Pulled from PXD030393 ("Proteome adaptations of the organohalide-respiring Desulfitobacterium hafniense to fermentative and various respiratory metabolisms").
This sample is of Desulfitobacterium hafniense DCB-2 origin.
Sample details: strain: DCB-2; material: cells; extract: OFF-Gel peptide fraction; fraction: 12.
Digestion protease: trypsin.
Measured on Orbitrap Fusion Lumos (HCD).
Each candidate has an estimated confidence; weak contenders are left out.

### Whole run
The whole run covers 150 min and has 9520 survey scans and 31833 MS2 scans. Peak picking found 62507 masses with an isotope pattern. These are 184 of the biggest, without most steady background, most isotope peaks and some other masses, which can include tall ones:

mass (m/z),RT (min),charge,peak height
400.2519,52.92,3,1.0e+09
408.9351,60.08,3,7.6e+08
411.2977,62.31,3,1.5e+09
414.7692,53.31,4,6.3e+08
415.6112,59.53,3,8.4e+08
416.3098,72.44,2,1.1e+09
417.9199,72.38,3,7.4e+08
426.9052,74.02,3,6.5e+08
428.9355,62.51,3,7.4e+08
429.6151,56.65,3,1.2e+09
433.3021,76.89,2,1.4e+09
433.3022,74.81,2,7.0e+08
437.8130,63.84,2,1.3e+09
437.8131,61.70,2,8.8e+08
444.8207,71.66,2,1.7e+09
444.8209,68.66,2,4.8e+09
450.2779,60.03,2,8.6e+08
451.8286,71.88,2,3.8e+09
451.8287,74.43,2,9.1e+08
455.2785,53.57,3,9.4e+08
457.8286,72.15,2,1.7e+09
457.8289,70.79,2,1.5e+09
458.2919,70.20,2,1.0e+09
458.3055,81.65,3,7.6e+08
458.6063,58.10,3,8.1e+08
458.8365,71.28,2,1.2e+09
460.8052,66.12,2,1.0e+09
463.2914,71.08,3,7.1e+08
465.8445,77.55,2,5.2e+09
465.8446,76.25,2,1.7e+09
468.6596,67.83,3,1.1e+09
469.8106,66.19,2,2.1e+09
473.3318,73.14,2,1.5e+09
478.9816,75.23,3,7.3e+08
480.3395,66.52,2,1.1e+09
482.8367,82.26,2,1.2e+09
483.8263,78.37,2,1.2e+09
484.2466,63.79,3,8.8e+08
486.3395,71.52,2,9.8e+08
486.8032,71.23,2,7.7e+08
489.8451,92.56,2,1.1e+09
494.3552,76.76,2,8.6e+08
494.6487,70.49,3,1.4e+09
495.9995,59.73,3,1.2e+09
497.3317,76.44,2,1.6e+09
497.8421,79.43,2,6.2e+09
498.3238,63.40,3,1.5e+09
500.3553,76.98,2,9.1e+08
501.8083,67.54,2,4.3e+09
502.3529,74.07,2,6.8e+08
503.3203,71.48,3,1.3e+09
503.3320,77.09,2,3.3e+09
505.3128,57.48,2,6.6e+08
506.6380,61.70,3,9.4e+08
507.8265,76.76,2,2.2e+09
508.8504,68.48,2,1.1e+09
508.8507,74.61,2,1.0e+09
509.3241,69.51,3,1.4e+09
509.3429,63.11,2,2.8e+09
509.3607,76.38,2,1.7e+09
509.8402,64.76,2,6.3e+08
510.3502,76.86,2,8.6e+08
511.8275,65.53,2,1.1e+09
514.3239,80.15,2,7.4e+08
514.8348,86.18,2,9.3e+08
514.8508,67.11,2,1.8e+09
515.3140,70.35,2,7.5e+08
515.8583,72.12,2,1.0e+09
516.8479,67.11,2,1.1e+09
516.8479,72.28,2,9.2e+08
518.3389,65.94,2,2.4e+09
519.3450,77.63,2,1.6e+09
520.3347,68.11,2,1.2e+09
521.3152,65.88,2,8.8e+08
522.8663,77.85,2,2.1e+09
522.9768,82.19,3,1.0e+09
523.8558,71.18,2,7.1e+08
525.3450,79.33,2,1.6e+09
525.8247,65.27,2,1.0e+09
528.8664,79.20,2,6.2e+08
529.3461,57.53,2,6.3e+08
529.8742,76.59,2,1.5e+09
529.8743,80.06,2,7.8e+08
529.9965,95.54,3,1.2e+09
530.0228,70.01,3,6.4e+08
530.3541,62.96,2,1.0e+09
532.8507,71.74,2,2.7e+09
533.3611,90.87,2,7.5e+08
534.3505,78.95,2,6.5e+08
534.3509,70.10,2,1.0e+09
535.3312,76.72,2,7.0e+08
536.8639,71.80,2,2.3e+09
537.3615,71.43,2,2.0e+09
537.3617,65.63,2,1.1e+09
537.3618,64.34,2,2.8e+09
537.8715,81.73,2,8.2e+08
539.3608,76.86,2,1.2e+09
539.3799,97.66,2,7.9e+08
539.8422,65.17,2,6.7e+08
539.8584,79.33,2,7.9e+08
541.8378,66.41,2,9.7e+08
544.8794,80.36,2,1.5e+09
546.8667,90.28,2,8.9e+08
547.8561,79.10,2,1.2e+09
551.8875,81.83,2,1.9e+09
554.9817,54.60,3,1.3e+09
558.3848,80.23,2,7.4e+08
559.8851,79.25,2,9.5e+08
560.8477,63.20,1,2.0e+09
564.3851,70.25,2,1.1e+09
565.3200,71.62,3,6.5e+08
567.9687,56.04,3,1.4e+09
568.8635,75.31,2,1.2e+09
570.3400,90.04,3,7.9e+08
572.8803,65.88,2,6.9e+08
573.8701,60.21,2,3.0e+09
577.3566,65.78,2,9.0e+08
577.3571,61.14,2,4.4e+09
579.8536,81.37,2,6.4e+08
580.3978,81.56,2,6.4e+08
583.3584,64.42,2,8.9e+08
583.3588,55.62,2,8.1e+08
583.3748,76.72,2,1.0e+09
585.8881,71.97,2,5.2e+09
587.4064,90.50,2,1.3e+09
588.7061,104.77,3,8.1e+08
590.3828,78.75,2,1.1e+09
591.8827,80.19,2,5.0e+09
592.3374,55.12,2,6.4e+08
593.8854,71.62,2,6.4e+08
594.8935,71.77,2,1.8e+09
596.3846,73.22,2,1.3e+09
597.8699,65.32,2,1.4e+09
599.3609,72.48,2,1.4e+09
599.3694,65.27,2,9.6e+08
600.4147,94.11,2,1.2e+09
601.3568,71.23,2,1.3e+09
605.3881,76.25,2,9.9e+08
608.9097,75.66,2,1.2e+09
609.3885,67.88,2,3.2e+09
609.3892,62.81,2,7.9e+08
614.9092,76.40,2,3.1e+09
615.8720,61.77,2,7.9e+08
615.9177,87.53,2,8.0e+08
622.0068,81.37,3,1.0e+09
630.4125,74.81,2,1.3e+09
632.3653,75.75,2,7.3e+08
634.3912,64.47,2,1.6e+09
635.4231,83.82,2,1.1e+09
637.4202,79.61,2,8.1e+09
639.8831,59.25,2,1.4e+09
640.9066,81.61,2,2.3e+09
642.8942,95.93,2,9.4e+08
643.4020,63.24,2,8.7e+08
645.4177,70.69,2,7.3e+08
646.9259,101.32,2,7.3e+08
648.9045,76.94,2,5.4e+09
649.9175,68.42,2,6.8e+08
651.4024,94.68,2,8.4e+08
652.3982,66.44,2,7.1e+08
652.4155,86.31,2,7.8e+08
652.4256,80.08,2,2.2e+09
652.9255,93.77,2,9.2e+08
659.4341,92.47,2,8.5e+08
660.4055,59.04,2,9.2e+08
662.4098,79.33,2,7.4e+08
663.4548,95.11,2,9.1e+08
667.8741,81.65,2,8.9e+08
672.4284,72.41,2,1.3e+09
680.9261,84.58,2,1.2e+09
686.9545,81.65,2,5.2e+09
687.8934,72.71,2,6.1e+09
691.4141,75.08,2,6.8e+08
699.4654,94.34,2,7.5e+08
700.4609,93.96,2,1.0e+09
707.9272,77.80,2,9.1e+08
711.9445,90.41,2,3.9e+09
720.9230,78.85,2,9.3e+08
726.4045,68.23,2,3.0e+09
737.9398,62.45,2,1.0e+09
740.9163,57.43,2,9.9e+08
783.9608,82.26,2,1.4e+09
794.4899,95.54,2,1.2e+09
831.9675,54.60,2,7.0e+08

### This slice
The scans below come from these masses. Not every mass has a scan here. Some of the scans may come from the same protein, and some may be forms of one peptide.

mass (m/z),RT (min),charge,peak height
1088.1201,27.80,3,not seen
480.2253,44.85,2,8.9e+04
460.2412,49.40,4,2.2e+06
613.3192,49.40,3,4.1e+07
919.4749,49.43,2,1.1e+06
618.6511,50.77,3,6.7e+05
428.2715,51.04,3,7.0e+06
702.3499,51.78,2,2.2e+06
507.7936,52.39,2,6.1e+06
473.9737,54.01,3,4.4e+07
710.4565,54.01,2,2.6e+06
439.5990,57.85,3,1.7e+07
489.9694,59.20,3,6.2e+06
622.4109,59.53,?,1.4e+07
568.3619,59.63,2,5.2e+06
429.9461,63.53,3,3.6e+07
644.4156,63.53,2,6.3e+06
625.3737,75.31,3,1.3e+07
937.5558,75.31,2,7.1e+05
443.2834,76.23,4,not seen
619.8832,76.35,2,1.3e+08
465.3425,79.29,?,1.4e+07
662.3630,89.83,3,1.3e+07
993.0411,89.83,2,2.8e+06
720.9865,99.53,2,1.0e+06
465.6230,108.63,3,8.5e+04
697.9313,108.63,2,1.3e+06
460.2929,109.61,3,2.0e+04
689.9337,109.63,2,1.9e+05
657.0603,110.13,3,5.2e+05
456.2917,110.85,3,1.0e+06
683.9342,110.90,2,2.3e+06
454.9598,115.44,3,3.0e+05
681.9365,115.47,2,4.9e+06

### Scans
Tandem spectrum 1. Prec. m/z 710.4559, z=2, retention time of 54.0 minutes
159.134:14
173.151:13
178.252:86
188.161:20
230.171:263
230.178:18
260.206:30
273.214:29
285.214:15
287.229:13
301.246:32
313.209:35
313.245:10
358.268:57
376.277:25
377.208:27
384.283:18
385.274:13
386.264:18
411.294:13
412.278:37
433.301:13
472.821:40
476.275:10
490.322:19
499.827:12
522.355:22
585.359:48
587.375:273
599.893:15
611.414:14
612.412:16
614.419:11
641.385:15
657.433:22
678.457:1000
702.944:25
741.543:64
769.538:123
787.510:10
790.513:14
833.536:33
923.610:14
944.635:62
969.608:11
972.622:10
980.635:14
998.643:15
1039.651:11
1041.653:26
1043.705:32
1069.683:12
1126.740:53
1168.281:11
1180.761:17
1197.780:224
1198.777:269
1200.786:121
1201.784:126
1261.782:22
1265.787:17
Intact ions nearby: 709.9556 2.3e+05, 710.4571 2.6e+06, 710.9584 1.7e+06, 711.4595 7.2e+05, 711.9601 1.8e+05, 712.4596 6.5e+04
Explained peaks:
y_1 +K[TMT6plex]	376.277
y_2 +G	433.301
y_3 +G	490.322
y_4 +P	587.375
y_5 +K[TMT6plex]	944.635
y_5^2	472.821
y_6 +V	1043.705
y_6^2	522.355
b_1 +[TMT6plex]-M[Oxidation]	377.208
b_2 +V	476.275
b_3 +K[TMT6plex]	833.536
y_1-H2O	358.268
b_2-CH4SO	412.278
b_3-CH4SO	769.538
b_5-CH4SO	923.610
b_5-H2O	969.608
b_6-CH4SO	980.635
precursor-CH4SO^2	678.457
tag ion	230.171
Possible identities:
  [TMT6plex]-M[Oxidation]VK[TMT6plex]PGGK[TMT6plex] | 0.99
From: Methyltransferase type 12 (Dhaf_4464, B8FVR5)

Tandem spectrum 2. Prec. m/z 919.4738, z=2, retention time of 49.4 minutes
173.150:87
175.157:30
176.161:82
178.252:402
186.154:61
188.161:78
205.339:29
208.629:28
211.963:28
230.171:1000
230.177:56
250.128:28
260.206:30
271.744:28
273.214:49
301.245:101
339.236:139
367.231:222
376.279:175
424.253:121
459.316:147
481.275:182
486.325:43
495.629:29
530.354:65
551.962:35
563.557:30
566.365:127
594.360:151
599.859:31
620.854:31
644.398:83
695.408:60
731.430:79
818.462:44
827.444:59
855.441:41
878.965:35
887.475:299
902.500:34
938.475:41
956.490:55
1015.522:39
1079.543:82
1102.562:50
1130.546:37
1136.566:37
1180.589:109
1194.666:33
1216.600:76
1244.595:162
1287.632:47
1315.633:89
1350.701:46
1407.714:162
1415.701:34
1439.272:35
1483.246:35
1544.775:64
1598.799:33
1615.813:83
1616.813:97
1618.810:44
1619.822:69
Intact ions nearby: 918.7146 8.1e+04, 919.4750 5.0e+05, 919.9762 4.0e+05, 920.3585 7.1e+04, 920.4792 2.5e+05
Explained peaks:
y_1 +K[TMT6plex]	376.279
b_1 +[TMT6plex]-H	367.231
b_2 +G	424.253
b_3 +G	481.275
b_4 +L	594.360
b_5 +T	695.408
b_6 +C[Carbamidomethyl]	855.441
b_7 +T	956.490
b_9 +SS	1130.546
b_10 +N	1244.595
b_11 +A	1315.633
y_2-CH4SO	459.316
y_3-CH4SO	530.354
y_4-CH4SO	644.398
y_5-CH4SO	731.430
y_6-CH4SO	818.462
y_8-CH4SO	1079.543
y_9-CH4SO	1180.589
y_11-CH4SO	1350.701
y_12-CH4SO	1407.714
b_7-H2O	938.475
a_1	339.236
a_4	566.365
a_6	827.444
a_9	1102.562
a_10	1216.600
a_11	1287.632
precursor-CH4SO^2	887.475
tag ion	230.171
Possible identities:
  [TMT6plex]-HGGLTC[Carbamidomethyl]TSSNAM[Oxidation]K[TMT6plex] | 0.99
From: Quinolinate synthase (nadA, B8FY93)

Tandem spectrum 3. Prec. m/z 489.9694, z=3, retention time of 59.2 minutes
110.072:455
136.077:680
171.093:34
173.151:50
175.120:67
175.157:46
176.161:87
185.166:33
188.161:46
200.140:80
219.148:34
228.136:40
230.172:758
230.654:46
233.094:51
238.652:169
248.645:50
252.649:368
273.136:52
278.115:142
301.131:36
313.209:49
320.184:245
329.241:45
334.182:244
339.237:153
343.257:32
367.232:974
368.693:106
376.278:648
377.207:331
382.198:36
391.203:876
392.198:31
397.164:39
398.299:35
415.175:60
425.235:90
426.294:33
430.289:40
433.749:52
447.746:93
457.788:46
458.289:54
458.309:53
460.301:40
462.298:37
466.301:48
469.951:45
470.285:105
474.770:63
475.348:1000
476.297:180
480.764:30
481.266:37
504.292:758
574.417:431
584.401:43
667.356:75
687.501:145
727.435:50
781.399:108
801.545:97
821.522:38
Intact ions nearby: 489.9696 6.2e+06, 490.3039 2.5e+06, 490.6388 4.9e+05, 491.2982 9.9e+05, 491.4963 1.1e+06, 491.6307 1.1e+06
Explained peaks:
y_1 +K[TMT6plex]	376.278
y_2 +V	475.348
y_3 +V	574.417
y_4 +L	687.501
y_5 +N	801.545
b_1 +[TMT6plex]-H	367.232
b_2 +H	504.292
b_2^2	252.649
b_3 +Y	667.356
b_3^2	334.182
b_4 +N	781.399
b_4^2	391.203
b_5^2 +L	447.746
b_4-H2O^2	382.198
a_1	339.237
a_2	476.297
internal NL-CO	200.140
internal NL	228.136
internal HY-CO	273.136
internal YN	278.115
internal HY	301.131
internal HYN	415.175
imm H	110.072
imm Y	136.077
tag ion	230.172
Possible identities:
  [TMT6plex]-HHYNLVVK[TMT6plex] | 0.99
From: Methyltransferase type 12 (Dhaf_4464, B8FVR5)

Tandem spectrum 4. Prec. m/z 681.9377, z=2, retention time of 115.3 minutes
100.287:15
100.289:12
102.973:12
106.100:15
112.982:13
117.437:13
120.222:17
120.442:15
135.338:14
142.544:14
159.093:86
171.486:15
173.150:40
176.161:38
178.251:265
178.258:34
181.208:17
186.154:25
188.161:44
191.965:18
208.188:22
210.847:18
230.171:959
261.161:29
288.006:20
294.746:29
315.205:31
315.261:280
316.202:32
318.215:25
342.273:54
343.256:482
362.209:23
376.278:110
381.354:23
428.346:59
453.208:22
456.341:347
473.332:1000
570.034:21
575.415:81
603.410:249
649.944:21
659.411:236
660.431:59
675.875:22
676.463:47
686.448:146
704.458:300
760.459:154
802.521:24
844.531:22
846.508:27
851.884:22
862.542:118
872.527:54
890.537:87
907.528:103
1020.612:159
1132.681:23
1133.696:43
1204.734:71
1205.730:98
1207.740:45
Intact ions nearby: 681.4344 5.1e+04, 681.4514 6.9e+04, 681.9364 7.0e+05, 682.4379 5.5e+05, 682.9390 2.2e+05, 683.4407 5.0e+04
Explained peaks:
y_1 +K[TMT6plex]	376.278
y_2 +P	473.332
y_3 +W	659.411
y_4 +T	760.459
y_5 +F	907.528
y_6 +L	1020.612
b_1 +[TMT6plex]-I	343.256
b_2 +L	456.341
b_3 +F	603.410
b_4 +T	704.458
b_5 +W	890.537
b_4-H2O	686.448
b_5-H2O	872.527
a_1	315.261
a_2	428.346
a_3	575.415
a_4	676.463
a_5	862.542
internal LF	261.161
internal LFT	362.209
imm W	159.093
tag ion	230.171
Possible identities:
  [TMT6plex]-ILFTWPK[TMT6plex] | 0.99
From: Methyltransferase type 12 (Dhaf_4464, B8FVR5)

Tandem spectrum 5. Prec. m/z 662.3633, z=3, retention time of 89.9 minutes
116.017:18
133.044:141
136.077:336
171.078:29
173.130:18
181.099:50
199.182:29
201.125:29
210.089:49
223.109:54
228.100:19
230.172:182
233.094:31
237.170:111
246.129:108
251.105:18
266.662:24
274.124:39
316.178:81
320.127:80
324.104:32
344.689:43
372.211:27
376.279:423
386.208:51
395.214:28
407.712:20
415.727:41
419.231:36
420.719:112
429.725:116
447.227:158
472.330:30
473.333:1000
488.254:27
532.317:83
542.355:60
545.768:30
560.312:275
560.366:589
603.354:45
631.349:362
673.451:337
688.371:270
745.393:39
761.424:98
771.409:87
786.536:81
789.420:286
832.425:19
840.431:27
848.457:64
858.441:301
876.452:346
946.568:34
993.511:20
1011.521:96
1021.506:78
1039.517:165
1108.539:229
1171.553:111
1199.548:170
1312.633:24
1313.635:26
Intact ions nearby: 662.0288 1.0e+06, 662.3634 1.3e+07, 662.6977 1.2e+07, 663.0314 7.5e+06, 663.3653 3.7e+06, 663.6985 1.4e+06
Explained peaks:
y_1 +K[TMT6plex]	376.279
y_2 +P	473.333
y_2^2	237.170
y_3 +S	560.366
y_4 +I	673.451
y_5 +I	786.536
y_6 +C[Carbamidomethyl]	946.568
b_2 +[TMT6plex]-GC[Carbamidomethyl]	447.227
b_3 +L	560.312
b_4 +A	631.349
b_5 +G	688.371
b_6 +T	789.420
b_7 +S	876.452
b_8 +Y	1039.517
b_9 +C[Carbamidomethyl]	1199.548
b_10 +I	1312.633
y_3-H2O	542.355
y_12-NH3^2	761.424
b_6-H2O	771.409
b_7-H2O	858.441
b_8-H2O	1021.506
a_2	419.231
a_3	532.317
a_4	603.354
a_7	848.457
a_8	1011.521
a_9	1171.553
internal IS-CO	173.130
internal IS	201.125
internal SY-CO	223.109
internal SY-H2O	233.094
internal C[Carbamidomethyl]L-CO	246.129
internal SY	251.105
internal C[Carbamidomethyl]L	274.124
internal YC[Carbamidomethyl]	324.104
imm C(cam)	133.044
imm Y	136.077
tag ion	230.172
b_10 iso1	1313.635
Possible identities:
  [TMT6plex]-GC[Carbamidomethyl]LAGTSYC[Carbamidomethyl]IISPK[TMT6plex] | 0.99
From: Radical SAM domain protein (Dhaf_3350, B8G2L8)

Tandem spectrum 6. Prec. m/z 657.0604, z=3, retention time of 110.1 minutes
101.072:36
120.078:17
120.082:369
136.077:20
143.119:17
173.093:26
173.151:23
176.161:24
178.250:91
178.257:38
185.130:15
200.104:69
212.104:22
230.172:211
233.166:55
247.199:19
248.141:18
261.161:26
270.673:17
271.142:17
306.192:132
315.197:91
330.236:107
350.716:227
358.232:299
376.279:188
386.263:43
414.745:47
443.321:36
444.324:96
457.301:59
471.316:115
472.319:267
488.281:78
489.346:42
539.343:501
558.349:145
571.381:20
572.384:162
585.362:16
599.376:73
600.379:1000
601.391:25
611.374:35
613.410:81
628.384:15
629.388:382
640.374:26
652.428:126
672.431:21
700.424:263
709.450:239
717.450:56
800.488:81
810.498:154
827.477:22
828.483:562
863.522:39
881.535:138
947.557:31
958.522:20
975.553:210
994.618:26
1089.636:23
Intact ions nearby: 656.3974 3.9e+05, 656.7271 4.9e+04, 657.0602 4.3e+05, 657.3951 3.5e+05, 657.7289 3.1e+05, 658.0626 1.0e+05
Explained peaks:
y_1 +K[TMT6plex]	376.279
y_2 +Y	539.343
y_3 +I	652.428
y_4 +G	709.450
y_5 +T	810.498
y_6 +A	881.535
y_7 +I	994.618
b_2 +[TMT6plex]-GV	386.263
b_3 +A	457.301
b_4 +T	558.349
b_5 +A	629.388
b_6 +A	700.424
b_7 +Q	828.483
b_8 +F	975.553
y_6-H2O	863.522
b_5-H2O	611.374
b_8-NH3	958.522
a_5	601.391
a_6	672.431
a_7	800.488
a_8	947.557
internal AT	173.093
internal IA	185.130
internal AQ	200.104
internal FI-CO	233.166
internal FI	261.161
internal AAQ	271.142
imm Q	101.072
imm F	120.082
imm Y	136.077
tag ion	230.172
Possible identities:
  [TMT6plex]-GVATAAQFIATGIYK[TMT6plex] | 0.99
From: Beta-ketoacyl-[acyl-carrier-protein] synthase III (fabH, B8FRS6)

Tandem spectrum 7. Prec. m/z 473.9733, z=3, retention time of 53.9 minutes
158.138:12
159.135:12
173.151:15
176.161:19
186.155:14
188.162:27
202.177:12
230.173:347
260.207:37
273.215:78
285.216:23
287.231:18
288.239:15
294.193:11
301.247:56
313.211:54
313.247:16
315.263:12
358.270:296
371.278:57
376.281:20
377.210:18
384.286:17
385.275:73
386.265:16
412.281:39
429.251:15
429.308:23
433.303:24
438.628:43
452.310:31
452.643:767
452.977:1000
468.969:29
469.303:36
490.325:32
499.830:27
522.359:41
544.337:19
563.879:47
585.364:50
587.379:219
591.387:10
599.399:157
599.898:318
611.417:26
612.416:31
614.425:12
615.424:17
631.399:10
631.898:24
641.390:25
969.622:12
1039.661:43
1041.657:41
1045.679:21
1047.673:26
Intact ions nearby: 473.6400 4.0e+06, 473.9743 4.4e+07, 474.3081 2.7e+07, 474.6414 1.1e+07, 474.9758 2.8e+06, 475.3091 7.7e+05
The same neutral mass as scan 1, at another charge and at about the same time. Shared peaks include that scan's b_1, y_1, y_2, y_3, y_4 and y_6^2.
Explained peaks:
y_1 +K[TMT6plex]	376.281
y_2 +G	433.303
y_3 +G	490.325
y_4 +P	587.379
y_4^2	294.193
y_6^2 +VK[TMT6plex]	522.359
b_1 +[TMT6plex]-M[Oxidation]	377.210
y_1-H2O	358.270
b_2-CH4SO	412.281
precursor-CH4SO^3	452.643
tag ion	230.173
precursor-CH4SO^3 iso1	452.977
Possible identities:
  [TMT6plex]-M[Oxidation]VK[TMT6plex]PGGK[TMT6plex] | 0.90
From: Methyltransferase type 12 (Dhaf_4464, B8FVR5)

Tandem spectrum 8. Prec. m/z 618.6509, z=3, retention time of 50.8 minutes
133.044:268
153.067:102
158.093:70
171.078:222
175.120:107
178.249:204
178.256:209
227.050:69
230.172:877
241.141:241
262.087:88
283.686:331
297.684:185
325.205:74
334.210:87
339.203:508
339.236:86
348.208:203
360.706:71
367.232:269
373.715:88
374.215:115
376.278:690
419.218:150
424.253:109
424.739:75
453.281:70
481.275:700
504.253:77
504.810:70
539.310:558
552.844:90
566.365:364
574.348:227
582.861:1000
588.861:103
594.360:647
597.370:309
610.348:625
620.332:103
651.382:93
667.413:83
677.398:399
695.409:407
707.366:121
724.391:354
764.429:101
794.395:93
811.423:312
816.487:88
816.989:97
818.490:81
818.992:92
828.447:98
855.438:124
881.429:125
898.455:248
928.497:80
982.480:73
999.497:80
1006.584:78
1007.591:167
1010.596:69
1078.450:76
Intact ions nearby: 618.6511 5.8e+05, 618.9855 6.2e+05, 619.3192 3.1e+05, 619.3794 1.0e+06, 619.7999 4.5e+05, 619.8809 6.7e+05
Against scan 2, this peptide measures about 16.00 Da heavier. Recurring here: that scan's b_1, b_2, b_3, b_4, b_5, b_6 and y_1.
Explained peaks:
y_1 +K[TMT6plex]	376.278
y_2 +M[Dioxidation]	539.310
y_3 +A	610.348
y_4 +N	724.391
y_5 +S	811.423
y_6 +S	898.455
y_7 +T	999.497
b_1 +[TMT6plex]-H	367.232
b_2 +G	424.253
b_3 +G	481.275
b_3^2	241.141
b_4 +L	594.360
b_4^2	297.684
b_5 +T	695.409
b_5^2	348.208
b_6 +C[Carbamidomethyl]	855.438
y_4-NH3	707.366
y_5-NH3	794.395
y_6-NH3	881.429
y_7-NH3	982.480
b_5-H2O	677.398
b_5-H2O^2	339.203
b_6-H2O^2	419.218
a_1	339.236
a_3	453.281
a_4	566.365
a_5	667.413
internal TC[Carbamidomethyl]	262.087
imm C(cam)	133.044
tag ion	230.172
Possible identities:
  [TMT6plex]-HGGLTC[Carbamidomethyl]TSSNAM[Dioxidation]K[TMT6plex] | 0.90
From: Quinolinate synthase (nadA, B8FY93)

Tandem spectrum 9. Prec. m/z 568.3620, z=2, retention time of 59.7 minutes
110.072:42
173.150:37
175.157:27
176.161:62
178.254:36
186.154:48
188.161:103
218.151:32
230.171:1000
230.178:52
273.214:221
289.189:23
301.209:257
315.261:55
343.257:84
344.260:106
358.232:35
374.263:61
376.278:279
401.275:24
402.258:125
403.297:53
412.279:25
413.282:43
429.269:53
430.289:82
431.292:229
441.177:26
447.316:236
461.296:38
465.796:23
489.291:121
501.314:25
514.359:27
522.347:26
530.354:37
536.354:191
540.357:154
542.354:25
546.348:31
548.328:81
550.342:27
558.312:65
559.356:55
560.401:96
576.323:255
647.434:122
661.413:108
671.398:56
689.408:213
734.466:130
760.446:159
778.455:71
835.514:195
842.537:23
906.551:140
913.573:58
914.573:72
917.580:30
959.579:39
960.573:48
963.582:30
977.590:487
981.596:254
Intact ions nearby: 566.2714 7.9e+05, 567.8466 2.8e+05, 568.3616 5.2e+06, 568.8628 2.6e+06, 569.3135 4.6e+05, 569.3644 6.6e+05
Explained peaks:
y_1 +K[TMT6plex]	376.278
y_2 +A	447.316
y_3 +L	560.401
y_4 +S	647.434
y_5 +S	734.466
y_6 +T	835.514
b_1 +[TMT6plex]-A	301.209
b_2 +T	402.258
b_3 +S	489.291
b_4 +S	576.323
b_5 +L	689.408
b_6 +A	760.446
y_2-NH3	430.289
b_4-H2O	558.312
b_5-H2O	671.398
a_1	273.214
a_2	374.263
a_3	461.296
a_4	548.328
a_5	661.413
precursor-H2O^2	559.356
tag ion	230.171
Possible identities:
  [TMT6plex]-ATSSLAK[TMT6plex] | 0.99
From: aspartate kinase (Dhaf_3243, B8G1K9)

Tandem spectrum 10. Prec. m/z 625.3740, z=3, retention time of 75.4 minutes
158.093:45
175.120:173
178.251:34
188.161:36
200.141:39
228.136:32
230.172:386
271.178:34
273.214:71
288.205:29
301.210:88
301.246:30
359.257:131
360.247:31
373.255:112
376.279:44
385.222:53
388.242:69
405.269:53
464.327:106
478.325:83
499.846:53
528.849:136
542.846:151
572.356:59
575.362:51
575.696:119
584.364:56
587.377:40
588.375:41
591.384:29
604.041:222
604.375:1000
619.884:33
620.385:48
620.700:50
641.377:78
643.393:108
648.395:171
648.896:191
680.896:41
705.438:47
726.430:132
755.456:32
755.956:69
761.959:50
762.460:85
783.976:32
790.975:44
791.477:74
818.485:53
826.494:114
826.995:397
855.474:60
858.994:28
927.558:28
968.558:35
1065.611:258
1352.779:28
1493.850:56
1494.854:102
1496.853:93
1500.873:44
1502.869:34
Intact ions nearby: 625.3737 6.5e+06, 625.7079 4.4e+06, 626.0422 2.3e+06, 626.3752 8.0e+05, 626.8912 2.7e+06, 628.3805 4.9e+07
Explained peaks:
y_1 +R	175.120
y_2 +L	288.205
y_5 +GIN	572.356
y_6 +A	643.393
b_1 +[TMT6plex]-A	301.210
b_2 +S	388.242
b_3^2 +K[TMT6plex]	373.255
b_5^2 +PL	478.325
b_6^2 +E	542.846
y_1-NH3	158.093
y_2-NH3	271.178
y_3-NH3	385.222
y_7-CH4SO	726.430
y_8-CH4SO	855.474
y_9-CH4SO	968.558
y_10-CH4SO	1065.611
a_1	273.214
a_2	360.247
precursor-CH4SO^3	604.041
tag ion	230.172
Possible identities:
  [TMT6plex]-ASK[TMT6plex]PLEM[Oxidation]AGINLR | 0.99
From: aspartate kinase (Dhaf_3243, B8G1K9)

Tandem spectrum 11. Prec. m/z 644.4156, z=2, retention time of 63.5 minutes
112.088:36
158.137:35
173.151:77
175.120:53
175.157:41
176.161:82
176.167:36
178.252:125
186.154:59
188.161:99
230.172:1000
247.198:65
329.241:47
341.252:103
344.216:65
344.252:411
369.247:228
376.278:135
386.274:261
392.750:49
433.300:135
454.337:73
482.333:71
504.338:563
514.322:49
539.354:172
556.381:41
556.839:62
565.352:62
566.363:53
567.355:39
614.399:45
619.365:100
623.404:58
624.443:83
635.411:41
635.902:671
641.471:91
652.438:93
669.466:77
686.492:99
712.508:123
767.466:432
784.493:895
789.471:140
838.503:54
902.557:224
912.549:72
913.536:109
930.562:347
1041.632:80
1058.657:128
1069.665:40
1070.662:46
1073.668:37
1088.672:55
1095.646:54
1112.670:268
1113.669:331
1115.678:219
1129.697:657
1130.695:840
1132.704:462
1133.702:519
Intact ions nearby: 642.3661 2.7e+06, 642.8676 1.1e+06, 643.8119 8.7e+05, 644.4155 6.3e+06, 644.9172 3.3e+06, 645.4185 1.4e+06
Explained peaks:
y_1 +K[TMT6plex]	376.278
y_2 +G	433.300
y_3 +A	504.338
y_4 +D	619.365
y_6 +GI	789.471
y_7 +L	902.557
b_1 +[TMT6plex]-R	386.274
b_3 +LG	556.381
b_4 +I	669.466
b_5 +D	784.493
b_5^2	392.750
b_7 +AG	912.549
b_2-NH3	482.333
b_3-NH3	539.354
b_4-NH3	652.438
b_5-NH3	767.466
b_6-NH3	838.503
a_4	641.471
precursor-H2O^2	635.411
precursor-NH3^2	635.902
imm R-NH3	112.088
tag ion	230.172
Possible identities:
  [TMT6plex]-RLGIDAGK[TMT6plex] | 0.99
From: Beta-ketoacyl-[acyl-carrier-protein] synthase III (fabH, B8FRS6)

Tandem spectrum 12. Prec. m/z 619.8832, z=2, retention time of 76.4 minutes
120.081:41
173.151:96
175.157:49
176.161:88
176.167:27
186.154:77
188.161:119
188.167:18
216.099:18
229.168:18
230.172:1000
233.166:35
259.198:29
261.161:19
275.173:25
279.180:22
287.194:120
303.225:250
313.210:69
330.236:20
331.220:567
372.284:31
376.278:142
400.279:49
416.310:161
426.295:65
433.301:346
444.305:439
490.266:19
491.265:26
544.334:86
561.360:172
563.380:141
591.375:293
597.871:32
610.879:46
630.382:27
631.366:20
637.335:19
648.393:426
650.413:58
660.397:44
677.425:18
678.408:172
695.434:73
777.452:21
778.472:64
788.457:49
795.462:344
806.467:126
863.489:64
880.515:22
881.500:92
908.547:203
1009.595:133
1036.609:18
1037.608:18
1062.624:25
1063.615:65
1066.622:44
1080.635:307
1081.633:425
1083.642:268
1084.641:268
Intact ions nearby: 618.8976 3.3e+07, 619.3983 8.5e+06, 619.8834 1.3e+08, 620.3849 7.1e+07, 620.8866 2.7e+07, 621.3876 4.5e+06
Explained peaks:
y_1 +K[TMT6plex]	376.278
y_2 +G	433.301
y_3 +Q	561.360
y_4 +S	648.393
y_5 +F	795.462
y_6 +L	908.547
b_1 +[TMT6plex]-T	331.220
b_2 +L	444.305
b_3 +F	591.375
b_4 +S	678.408
b_5 +Q	806.467
b_6 +G	863.489
y_3-NH3	544.334
y_4-H2O	630.382
y_4-NH3	631.366
y_5-H2O	777.452
b_2-H2O	426.295
b_4-H2O	660.397
b_5-H2O	788.457
a_1	303.225
a_2	416.310
a_3	563.380
a_4	650.413
a_5	778.472
precursor-H2O^2	610.879
internal SQ	216.099
internal LF-CO	233.166
internal LF	261.161
imm F	120.081
tag ion	230.172
Possible identities:
  [TMT6plex]-TLFSQGK[TMT6plex] | 0.99
From: Quinolinate synthase (nadA, B8FY93)

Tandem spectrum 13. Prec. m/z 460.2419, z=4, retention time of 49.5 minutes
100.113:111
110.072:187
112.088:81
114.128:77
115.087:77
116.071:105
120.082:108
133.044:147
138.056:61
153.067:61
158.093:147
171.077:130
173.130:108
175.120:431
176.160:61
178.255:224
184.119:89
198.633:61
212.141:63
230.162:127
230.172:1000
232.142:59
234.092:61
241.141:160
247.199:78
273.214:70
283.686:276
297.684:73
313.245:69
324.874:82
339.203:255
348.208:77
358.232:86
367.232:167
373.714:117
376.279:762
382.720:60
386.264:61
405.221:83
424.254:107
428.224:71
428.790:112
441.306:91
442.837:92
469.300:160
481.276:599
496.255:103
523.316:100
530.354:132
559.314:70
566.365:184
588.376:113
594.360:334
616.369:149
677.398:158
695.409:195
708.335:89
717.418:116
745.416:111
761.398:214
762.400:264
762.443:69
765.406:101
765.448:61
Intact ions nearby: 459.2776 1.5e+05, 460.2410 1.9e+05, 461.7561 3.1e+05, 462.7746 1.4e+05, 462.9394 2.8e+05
Same neutral mass as scan 2, at another charge and at about the same time. The peaks in common include scan 2's b_1, b_2, b_3, b_4, b_5 and y_1.
Explained peaks:
y_1 +K[TMT6plex]	376.279
y_2 +M[Oxidation]	523.316
b_1 +[TMT6plex]-H	367.232
b_1^2	184.119
b_2 +G	424.254
b_3 +G	481.276
b_3^2	241.141
b_4 +L	594.360
b_4^2	297.684
b_5 +T	695.409
b_5^2	348.208
b_6^2 +C[Carbamidomethyl]	428.224
y_3-CH4SO	530.354
b_5-H2O	677.398
b_5-H2O^2	339.203
a_4	566.365
imm H	110.072
imm C(cam)	133.044
tag ion	230.172
Possible identities:
  [TMT6plex]-HGGLTC[Carbamidomethyl]TSSNAM[Oxidation]K[TMT6plex] | 0.99
From: Quinolinate synthase (nadA, B8FY93)

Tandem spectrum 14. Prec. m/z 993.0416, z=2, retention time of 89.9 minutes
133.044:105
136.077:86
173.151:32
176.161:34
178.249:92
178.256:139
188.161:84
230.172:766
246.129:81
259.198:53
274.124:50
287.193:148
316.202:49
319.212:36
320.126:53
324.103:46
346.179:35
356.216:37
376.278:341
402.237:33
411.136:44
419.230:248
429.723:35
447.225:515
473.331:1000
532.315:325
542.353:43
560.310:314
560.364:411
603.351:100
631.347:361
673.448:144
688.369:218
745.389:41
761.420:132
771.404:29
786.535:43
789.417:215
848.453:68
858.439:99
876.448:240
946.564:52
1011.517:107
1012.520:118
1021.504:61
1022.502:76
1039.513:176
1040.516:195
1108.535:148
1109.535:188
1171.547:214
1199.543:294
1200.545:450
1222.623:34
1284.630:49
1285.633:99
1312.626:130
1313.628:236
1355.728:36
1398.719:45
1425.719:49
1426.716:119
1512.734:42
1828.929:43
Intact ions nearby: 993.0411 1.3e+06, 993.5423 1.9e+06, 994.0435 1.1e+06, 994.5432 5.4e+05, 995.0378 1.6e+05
The same neutral mass as scan 5, in a different charge state and at about the same time. Shared peaks include that scan's b_9, b_10, y_1, y_2, y_3, y_4, y_5 and y_6.
Explained peaks:
y_1 +K[TMT6plex]	376.278
y_2 +P	473.331
y_3 +S	560.364
y_4 +I	673.448
y_5 +I	786.535
y_6 +C[Carbamidomethyl]	946.564
b_1 +[TMT6plex]-G	287.193
b_2 +C[Carbamidomethyl]	447.225
b_3 +L	560.310
b_4 +A	631.347
b_5 +G	688.369
b_6 +T	789.417
b_7 +S	876.448
b_8 +Y	1039.513
b_9 +C[Carbamidomethyl]	1199.543
b_10 +I	1312.626
b_11 +I	1425.719
b_12 +S	1512.734
y_3-H2O	542.353
y_12-NH3^2	761.420
b_6-H2O	771.404
b_7-H2O	858.439
b_8-H2O	1021.504
a_1	259.198
a_2	419.230
a_3	532.315
a_4	603.351
a_7	848.453
a_8	1011.517
a_9	1171.547
a_10	1284.630
internal C[Carbamidomethyl]L-CO	246.129
internal C[Carbamidomethyl]L	274.124
internal YC[Carbamidomethyl]	324.103
internal SYC[Carbamidomethyl]	411.136
imm C(cam)	133.044
imm Y	136.077
tag ion	230.172
a_8 iso1	1012.520
b_8-H2O iso1	1022.502
b_8 iso1	1040.516
Possible identities:
  [TMT6plex]-GC[Carbamidomethyl]LAGTSYC[Carbamidomethyl]IISPK[TMT6plex] | 0.99
From: Radical SAM domain protein (Dhaf_3350, B8G2L8)

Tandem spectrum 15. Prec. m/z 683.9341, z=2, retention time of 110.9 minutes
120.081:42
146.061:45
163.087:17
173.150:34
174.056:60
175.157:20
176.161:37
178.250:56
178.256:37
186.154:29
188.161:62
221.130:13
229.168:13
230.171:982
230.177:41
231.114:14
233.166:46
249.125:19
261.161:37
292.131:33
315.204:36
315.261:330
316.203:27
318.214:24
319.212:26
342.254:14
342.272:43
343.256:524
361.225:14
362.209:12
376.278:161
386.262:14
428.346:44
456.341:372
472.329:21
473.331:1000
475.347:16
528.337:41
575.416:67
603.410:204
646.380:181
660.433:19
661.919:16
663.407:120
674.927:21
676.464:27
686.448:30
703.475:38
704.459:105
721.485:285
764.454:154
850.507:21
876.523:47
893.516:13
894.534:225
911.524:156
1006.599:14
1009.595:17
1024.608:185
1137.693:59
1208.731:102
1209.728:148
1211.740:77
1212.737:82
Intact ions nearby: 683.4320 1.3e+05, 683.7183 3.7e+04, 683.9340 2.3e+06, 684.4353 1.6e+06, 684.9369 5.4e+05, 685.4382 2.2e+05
Compared with scan 4, this peptide measures about 3.99 Da heavier. The peaks in common include scan 4's b_1, b_2, b_3, b_4, y_1 and y_2. Shifted by that mass: scan 4's b_5 to 894.534, y_3 to 663.407, y_4 to 764.454, y_5 to 911.524, y_6 to 1024.608.
Explained peaks:
y_1 +K[TMT6plex]	376.278
y_2 +P	473.331
y_3 +W[Trp->Kynurenin]	663.407
y_4 +T	764.454
y_5 +F	911.524
y_6 +L	1024.608
b_1 +[TMT6plex]-I	343.256
b_2 +L	456.341
b_3 +F	603.410
b_4 +T	704.459
b_5 +W[Trp->Kynurenin]	894.534
y_3-NH3	646.380
y_5-H2O	893.516
y_6-H2O	1006.599
b_4-H2O	686.448
b_5-H2O	876.523
a_1	315.261
a_2	428.346
a_3	575.416
a_4	676.464
precursor-H2O^2	674.927
internal FT-CO	221.130
internal FT-H2O	231.114
internal LF-CO	233.166
internal FT	249.125
internal LF	261.161
internal TW[Trp->Kynurenin]	292.131
internal LFT	362.209
imm F	120.081
tag ion	230.171
Possible identities:
  [TMT6plex]-ILFTW[Trp->Kynurenin]PK[TMT6plex] | 0.90
From: Methyltransferase type 12 (Dhaf_4464, B8FVR5)

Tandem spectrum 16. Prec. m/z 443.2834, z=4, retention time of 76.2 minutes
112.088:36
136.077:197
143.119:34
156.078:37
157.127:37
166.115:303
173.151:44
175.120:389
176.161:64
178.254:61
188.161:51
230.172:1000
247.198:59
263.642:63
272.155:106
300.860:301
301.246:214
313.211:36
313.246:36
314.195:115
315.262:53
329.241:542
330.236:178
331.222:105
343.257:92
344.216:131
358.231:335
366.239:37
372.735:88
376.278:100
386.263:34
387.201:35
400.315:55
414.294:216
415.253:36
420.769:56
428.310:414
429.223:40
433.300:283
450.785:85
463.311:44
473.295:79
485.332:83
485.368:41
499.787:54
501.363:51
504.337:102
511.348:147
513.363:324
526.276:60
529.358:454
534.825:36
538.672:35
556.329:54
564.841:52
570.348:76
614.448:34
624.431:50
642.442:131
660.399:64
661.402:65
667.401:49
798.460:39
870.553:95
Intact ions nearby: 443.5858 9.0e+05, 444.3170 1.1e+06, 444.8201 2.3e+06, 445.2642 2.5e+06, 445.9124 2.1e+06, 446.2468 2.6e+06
Explained peaks:
y_1 +R	175.120
y_2 +R	331.222
y_2^2	166.115
y_4^2 +PD	272.155
y_5^2 +K[TMT6plex]	450.785
y_5^3	300.860
y_7^2 +LD	564.841
b_1 +[TMT6plex]-V	329.241
b_2 +V	428.310
b_3 +T	529.358
b_4 +L	642.442
b_6 +LD	870.553
y_2-H2O	313.211
y_2-NH3	314.195
y_3-NH3	429.223
y_4-NH3	526.276
y_4-NH3^2	263.642
y_6-NH3^2	499.787
y_7-NH3^2	556.329
b_3-H2O	511.348
b_4-H2O	624.431
a_1	301.246
a_2	400.315
a_3	501.363
a_4	614.448
internal DK[TMT6plex]	473.295
internal DK[TMT6plex]P	570.348
imm R-NH3	112.088
tag ion	230.172
Possible identities:
  [TMT6plex]-VVTLLDK[TMT6plex]PDRR | 0.99
From: Hypoxanthine phosphoribosyltransferase (Dhaf_1437, B8FNW6)

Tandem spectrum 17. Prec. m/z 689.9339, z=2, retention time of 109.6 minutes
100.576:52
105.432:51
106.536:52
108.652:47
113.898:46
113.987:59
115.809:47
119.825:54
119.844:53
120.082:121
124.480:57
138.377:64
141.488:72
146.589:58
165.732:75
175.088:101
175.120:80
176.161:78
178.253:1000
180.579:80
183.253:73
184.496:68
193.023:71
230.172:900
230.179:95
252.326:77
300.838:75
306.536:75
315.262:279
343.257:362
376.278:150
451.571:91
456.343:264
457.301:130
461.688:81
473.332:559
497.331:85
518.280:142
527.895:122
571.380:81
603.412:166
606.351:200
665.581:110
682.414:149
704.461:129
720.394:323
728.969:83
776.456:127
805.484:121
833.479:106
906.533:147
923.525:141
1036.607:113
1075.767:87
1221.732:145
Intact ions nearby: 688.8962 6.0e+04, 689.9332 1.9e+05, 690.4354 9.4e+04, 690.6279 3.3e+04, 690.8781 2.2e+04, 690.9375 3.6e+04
Compared with scan 4, this peptide measures about 15.99 Da heavier. Shared peaks include scan 4's b_1, b_2, b_3, b_4, y_1 and y_2. Moved by the same mass: scan 4's b_5 to 906.533, y_4 to 776.456, y_5 to 923.525, y_6 to 1036.607.
Explained peaks:
y_1 +K[TMT6plex]	376.278
y_2 +P	473.332
y_4 +TW[Oxidation]	776.456
y_5 +F	923.525
y_6 +L	1036.607
b_1 +[TMT6plex]-I	343.257
b_2 +L	456.343
b_3 +F	603.412
b_4 +T	704.461
b_5 +W[Oxidation]	906.533
a_1	315.262
imm F	120.082
tag ion	230.172
Possible identities:
  [TMT6plex]-ILFTW[Oxidation]PK[TMT6plex] | 0.90
From: Methyltransferase type 12 (Dhaf_4464, B8FVR5)

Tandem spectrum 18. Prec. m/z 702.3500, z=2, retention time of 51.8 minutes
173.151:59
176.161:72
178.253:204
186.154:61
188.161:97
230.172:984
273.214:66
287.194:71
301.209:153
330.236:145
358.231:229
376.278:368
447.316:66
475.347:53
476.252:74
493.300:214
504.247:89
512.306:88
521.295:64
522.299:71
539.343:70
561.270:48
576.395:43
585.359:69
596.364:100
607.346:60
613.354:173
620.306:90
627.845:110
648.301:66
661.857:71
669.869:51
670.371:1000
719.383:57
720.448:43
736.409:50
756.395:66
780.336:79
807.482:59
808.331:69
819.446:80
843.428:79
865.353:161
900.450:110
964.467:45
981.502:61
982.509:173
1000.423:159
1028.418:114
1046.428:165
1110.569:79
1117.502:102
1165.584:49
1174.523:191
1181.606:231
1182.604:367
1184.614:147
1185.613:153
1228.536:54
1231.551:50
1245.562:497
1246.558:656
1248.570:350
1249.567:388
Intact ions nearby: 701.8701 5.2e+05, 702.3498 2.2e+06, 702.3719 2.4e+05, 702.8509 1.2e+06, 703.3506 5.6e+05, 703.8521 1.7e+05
Explained peaks:
y_1 +K[TMT6plex]	376.278
y_2 +Y	539.343
y_3 +G	596.364
y_4 +C[Carbamidomethyl]	756.395
y_5 +S	843.428
y_6 +G	900.450
y_8 +GC[Carbamidomethyl]	1117.502
b_1 +[TMT6plex]-G	287.194
b_3 +GC[Carbamidomethyl]	504.247
b_4 +G	561.270
b_5 +S	648.301
b_6 +C[Carbamidomethyl]	808.331
b_7 +G	865.353
b_8 +Y	1028.418
a_3	476.252
a_5	620.306
a_6	780.336
a_8	1000.423
tag ion	230.172
Possible identities:
  [TMT6plex]-GGC[Carbamidomethyl]GSC[Carbamidomethyl]GYK[TMT6plex] | 0.99
From: Radical SAM domain protein (Dhaf_3350, B8G2L8)

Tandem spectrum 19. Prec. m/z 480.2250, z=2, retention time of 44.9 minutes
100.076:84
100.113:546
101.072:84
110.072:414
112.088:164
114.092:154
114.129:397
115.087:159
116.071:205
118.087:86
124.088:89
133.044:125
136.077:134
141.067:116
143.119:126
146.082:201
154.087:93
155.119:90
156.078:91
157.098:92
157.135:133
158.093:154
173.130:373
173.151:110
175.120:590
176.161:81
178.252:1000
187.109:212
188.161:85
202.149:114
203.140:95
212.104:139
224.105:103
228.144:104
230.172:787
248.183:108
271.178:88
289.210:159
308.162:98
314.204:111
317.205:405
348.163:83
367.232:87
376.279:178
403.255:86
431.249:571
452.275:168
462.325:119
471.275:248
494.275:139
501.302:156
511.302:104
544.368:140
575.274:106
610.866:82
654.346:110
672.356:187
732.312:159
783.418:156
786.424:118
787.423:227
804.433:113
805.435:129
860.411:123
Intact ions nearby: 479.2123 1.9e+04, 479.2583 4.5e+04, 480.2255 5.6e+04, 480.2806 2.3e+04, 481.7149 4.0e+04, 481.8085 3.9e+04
Explained peaks: none made
Possible identities: unidentified

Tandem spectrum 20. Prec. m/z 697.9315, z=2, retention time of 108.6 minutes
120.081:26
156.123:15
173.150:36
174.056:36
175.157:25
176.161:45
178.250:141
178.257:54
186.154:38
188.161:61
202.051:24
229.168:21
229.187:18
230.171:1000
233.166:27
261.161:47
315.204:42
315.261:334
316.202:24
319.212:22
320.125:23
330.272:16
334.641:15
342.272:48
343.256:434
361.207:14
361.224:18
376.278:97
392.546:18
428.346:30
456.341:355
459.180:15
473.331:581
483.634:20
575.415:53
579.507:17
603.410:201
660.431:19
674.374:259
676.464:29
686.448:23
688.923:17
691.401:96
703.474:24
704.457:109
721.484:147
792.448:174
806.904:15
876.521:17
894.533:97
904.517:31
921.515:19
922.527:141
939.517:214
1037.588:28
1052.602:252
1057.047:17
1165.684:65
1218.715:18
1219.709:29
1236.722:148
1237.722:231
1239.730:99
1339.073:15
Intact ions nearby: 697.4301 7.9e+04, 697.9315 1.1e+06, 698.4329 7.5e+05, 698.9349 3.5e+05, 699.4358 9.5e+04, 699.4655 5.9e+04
Compared with scan 4, the neutral mass is about 31.99 Da heavier. Shared peaks include that scan's b_1, b_2, b_3, b_4, y_1 and y_2. Shifted by that mass: that scan's b_5 to 922.527, y_3 to 691.401, y_4 to 792.448, y_5 to 939.517, y_6 to 1052.602.
Explained peaks:
y_1 +K[TMT6plex]	376.278
y_2 +P	473.331
y_3 +W[Dioxidation]	691.401
y_4 +T	792.448
y_5 +F	939.517
y_6 +L	1052.602
b_1 +[TMT6plex]-I	343.256
b_2 +L	456.341
b_3 +F	603.410
b_4 +T	704.457
b_5 +W[Dioxidation]	922.527
y_3-NH3	674.374
y_5-H2O	921.515
b_4-H2O	686.448
b_5-H2O	904.517
a_1	315.261
a_2	428.346
a_3	575.415
a_4	676.464
a_5	894.533
precursor-H2O^2	688.923
internal LF-CO	233.166
internal LF	261.161
internal TW[Dioxidation]	320.125
imm F	120.081
tag ion	230.171
Possible identities:
  [TMT6plex]-ILFTW[Dioxidation]PK[TMT6plex] | 0.90
From: Methyltransferase type 12 (Dhaf_4464, B8FVR5)

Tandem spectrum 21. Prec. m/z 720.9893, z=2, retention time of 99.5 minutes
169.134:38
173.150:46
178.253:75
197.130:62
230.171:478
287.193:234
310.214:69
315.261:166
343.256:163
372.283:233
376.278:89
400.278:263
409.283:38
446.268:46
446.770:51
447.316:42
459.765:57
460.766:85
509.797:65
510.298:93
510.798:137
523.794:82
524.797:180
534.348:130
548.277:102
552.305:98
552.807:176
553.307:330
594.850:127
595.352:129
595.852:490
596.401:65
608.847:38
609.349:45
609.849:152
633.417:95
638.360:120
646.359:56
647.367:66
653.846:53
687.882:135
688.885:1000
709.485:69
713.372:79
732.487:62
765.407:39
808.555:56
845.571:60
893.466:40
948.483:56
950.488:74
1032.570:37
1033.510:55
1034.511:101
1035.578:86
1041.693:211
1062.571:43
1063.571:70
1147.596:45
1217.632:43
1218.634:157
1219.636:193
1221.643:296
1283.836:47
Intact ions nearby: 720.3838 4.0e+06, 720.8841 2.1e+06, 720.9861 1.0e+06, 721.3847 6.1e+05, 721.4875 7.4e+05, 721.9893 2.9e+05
Explained peaks:
y_1 +K[TMT6plex]	376.278
y_2 +A	447.316
y_3 +S	534.348
y_4 +V	633.417
y_5 +V	732.487
y_6 +I	845.571
y_8 +PV	1041.693
b_1 +[TMT6plex]-G	287.193
b_2 +I	400.278
b_4 +PV	596.401
b_5 +I	709.485
b_6 +V	808.555
a_2	372.283
tag ion	230.171
Possible identities:
  [TMT6plex]-GIPVIVVSAK[TMT6plex] | 0.99
From: Stage 0 sporulation protein A homolog (Dhaf_3949, B8FSH5)

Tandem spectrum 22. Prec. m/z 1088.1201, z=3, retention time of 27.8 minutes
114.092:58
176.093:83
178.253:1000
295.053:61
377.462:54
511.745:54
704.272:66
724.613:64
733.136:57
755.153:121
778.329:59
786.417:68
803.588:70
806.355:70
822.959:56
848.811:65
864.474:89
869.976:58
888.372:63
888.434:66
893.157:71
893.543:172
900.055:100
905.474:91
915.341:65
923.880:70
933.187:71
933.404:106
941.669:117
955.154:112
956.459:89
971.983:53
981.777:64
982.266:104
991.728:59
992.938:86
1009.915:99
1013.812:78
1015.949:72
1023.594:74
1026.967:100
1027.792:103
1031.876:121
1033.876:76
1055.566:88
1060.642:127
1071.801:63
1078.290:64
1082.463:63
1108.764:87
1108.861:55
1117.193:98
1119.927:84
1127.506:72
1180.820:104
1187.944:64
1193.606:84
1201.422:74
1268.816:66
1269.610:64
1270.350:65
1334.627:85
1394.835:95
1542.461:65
Explained peaks: none made
Possible identities: no reliable match

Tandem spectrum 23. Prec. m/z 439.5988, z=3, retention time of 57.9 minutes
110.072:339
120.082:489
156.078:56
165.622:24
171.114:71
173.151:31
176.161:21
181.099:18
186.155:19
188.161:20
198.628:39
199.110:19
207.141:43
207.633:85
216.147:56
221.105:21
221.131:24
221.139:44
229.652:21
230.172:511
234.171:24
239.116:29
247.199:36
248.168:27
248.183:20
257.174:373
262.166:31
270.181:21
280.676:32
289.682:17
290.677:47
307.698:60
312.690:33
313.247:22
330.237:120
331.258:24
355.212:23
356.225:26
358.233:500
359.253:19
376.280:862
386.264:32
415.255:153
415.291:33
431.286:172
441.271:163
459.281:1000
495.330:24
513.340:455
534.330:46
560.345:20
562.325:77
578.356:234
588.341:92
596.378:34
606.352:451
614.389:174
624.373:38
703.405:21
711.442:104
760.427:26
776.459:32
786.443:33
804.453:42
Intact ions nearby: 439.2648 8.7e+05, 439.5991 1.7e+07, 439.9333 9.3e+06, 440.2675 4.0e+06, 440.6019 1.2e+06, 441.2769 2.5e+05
Explained peaks:
y_1 +K[TMT6plex]	376.280
y_2 +H	513.340
y_2^2	257.174
y_3 +T	614.389
y_3^2	307.698
y_4 +P	711.442
y_4^2	356.225
b_1 +[TMT6plex]-Q	358.233
b_2 +T	459.281
b_3 +F	606.352
b_4 +P	703.405
b_5 +T	804.453
y_1-NH3	359.253
y_2-H2O	495.330
y_3-H2O	596.378
b_2-H2O	441.271
b_3-H2O	588.341
b_5-H2O	786.443
a_1	330.237
a_2	431.286
a_3	578.356
a_5	776.459
internal PT-CO	171.114
internal PT-H2O	181.099
internal PT	199.110
internal TH-H2O	221.105
internal TH	239.116
imm H	110.072
imm F	120.082
tag ion	230.172
Possible identities:
  [TMT6plex]-QTFPTHK[TMT6plex] | 0.99
From: GCN5-related N-acetyltransferase (Dhaf_3046, B8G008)

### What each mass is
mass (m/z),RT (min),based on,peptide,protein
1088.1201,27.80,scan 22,unknown,-
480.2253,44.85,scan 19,unknown,-
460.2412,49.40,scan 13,[TMT6plex]-HGGLTC[Carbamidomethyl]TSSNAM[Oxidation]K[TMT6plex],nadA
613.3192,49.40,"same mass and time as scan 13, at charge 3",[TMT6plex]-HGGLTC[Carbamidomethyl]TSSNAM[Oxidation]K[TMT6plex],nadA
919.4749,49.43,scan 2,[TMT6plex]-HGGLTC[Carbamidomethyl]TSSNAM[Oxidation]K[TMT6plex],nadA
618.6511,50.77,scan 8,[TMT6plex]-HGGLTC[Carbamidomethyl]TSSNAM[Dioxidation]K[TMT6plex],nadA
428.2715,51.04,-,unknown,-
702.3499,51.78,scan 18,[TMT6plex]-GGC[Carbamidomethyl]GSC[Carbamidomethyl]GYK[TMT6plex],Radical SAM domain protein (B8G2L8)
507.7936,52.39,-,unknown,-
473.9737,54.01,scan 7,[TMT6plex]-M[Oxidation]VK[TMT6plex]PGGK[TMT6plex],Methyltransferase type 12 (B8FVR5)
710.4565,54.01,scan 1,[TMT6plex]-M[Oxidation]VK[TMT6plex]PGGK[TMT6plex],Methyltransferase type 12 (B8FVR5)
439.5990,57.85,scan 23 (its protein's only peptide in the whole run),[TMT6plex]-QTFPTHK[TMT6plex],GCN5-related N-acetyltransferase (B8G008) (rests on one peptide)
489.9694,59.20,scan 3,[TMT6plex]-HHYNLVVK[TMT6plex],Methyltransferase type 12 (B8FVR5)
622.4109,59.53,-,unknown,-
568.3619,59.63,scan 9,[TMT6plex]-ATSSLAK[TMT6plex],aspartate kinase (B8G1K9)
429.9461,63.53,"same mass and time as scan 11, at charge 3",[TMT6plex]-RLGIDAGK[TMT6plex],fabH
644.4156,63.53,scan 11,[TMT6plex]-RLGIDAGK[TMT6plex],fabH
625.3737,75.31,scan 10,[TMT6plex]-ASK[TMT6plex]PLEM[Oxidation]AGINLR,aspartate kinase (B8G1K9)
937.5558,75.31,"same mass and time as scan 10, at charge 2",[TMT6plex]-ASK[TMT6plex]PLEM[Oxidation]AGINLR,aspartate kinase (B8G1K9)
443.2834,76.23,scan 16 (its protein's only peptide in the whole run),[TMT6plex]-VVTLLDK[TMT6plex]PDRR,Hypoxanthine phosphoribosyltransferase (B8FNW6) (rests on one peptide)
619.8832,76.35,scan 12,[TMT6plex]-TLFSQGK[TMT6plex],nadA
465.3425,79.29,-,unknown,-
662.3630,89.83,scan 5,[TMT6plex]-GC[Carbamidomethyl]LAGTSYC[Carbamidomethyl]IISPK[TMT6plex],Radical SAM domain protein (B8G2L8)
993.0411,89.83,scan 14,[TMT6plex]-GC[Carbamidomethyl]LAGTSYC[Carbamidomethyl]IISPK[TMT6plex],Radical SAM domain protein (B8G2L8)
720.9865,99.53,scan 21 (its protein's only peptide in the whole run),[TMT6plex]-GIPVIVVSAK[TMT6plex],Stage 0 sporulation protein A homolog (B8FSH5) (rests on one peptide)
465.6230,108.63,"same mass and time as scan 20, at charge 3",[TMT6plex]-ILFTW[Dioxidation]PK[TMT6plex],Methyltransferase type 12 (B8FVR5)
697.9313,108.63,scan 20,[TMT6plex]-ILFTW[Dioxidation]PK[TMT6plex],Methyltransferase type 12 (B8FVR5)
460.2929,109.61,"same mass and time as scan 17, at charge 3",[TMT6plex]-ILFTW[Oxidation]PK[TMT6plex],Methyltransferase type 12 (B8FVR5)
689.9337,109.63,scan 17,[TMT6plex]-ILFTW[Oxidation]PK[TMT6plex],Methyltransferase type 12 (B8FVR5)
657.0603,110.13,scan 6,[TMT6plex]-GVATAAQFIATGIYK[TMT6plex],fabH
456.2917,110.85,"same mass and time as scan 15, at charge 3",[TMT6plex]-ILFTW[Trp->Kynurenin]PK[TMT6plex],Methyltransferase type 12 (B8FVR5)
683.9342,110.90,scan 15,[TMT6plex]-ILFTW[Trp->Kynurenin]PK[TMT6plex],Methyltransferase type 12 (B8FVR5)
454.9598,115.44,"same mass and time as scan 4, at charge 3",[TMT6plex]-ILFTWPK[TMT6plex],Methyltransferase type 12 (B8FVR5)
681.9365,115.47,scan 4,[TMT6plex]-ILFTWPK[TMT6plex],Methyltransferase type 12 (B8FVR5)

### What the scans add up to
- Scans 1, 3, 4, 7, 15, 17 and 20: 3 peptides of Methyltransferase type 12 (Dhaf_4464, B8FVR5). These scans cover residues 30-36, 274-280 and 450-457 of its 543 residues.
- Scans 2, 8, 12 and 13: 2 peptides of Quinolinate synthase (nadA, B8FY93). These scans cover residues 148-160 and 164-170 of its 360 residues.
- Scans 5, 14 and 18: 2 peptides of Radical SAM domain protein (Dhaf_3350, B8G2L8). These scans cover residues 236-249 and 290-298 of its 332 residues.
- Scans 6 and 11: 2 peptides of Beta-ketoacyl-[acyl-carrier-protein] synthase III (fabH, B8FRS6). These scans cover residues 119-133 and 266-273 of its 331 residues.
- Scans 9 and 10: 2 peptides of aspartate kinase (Dhaf_3243, B8G1K9). These scans cover residues 279-291 and 414-420 of its 460 residues.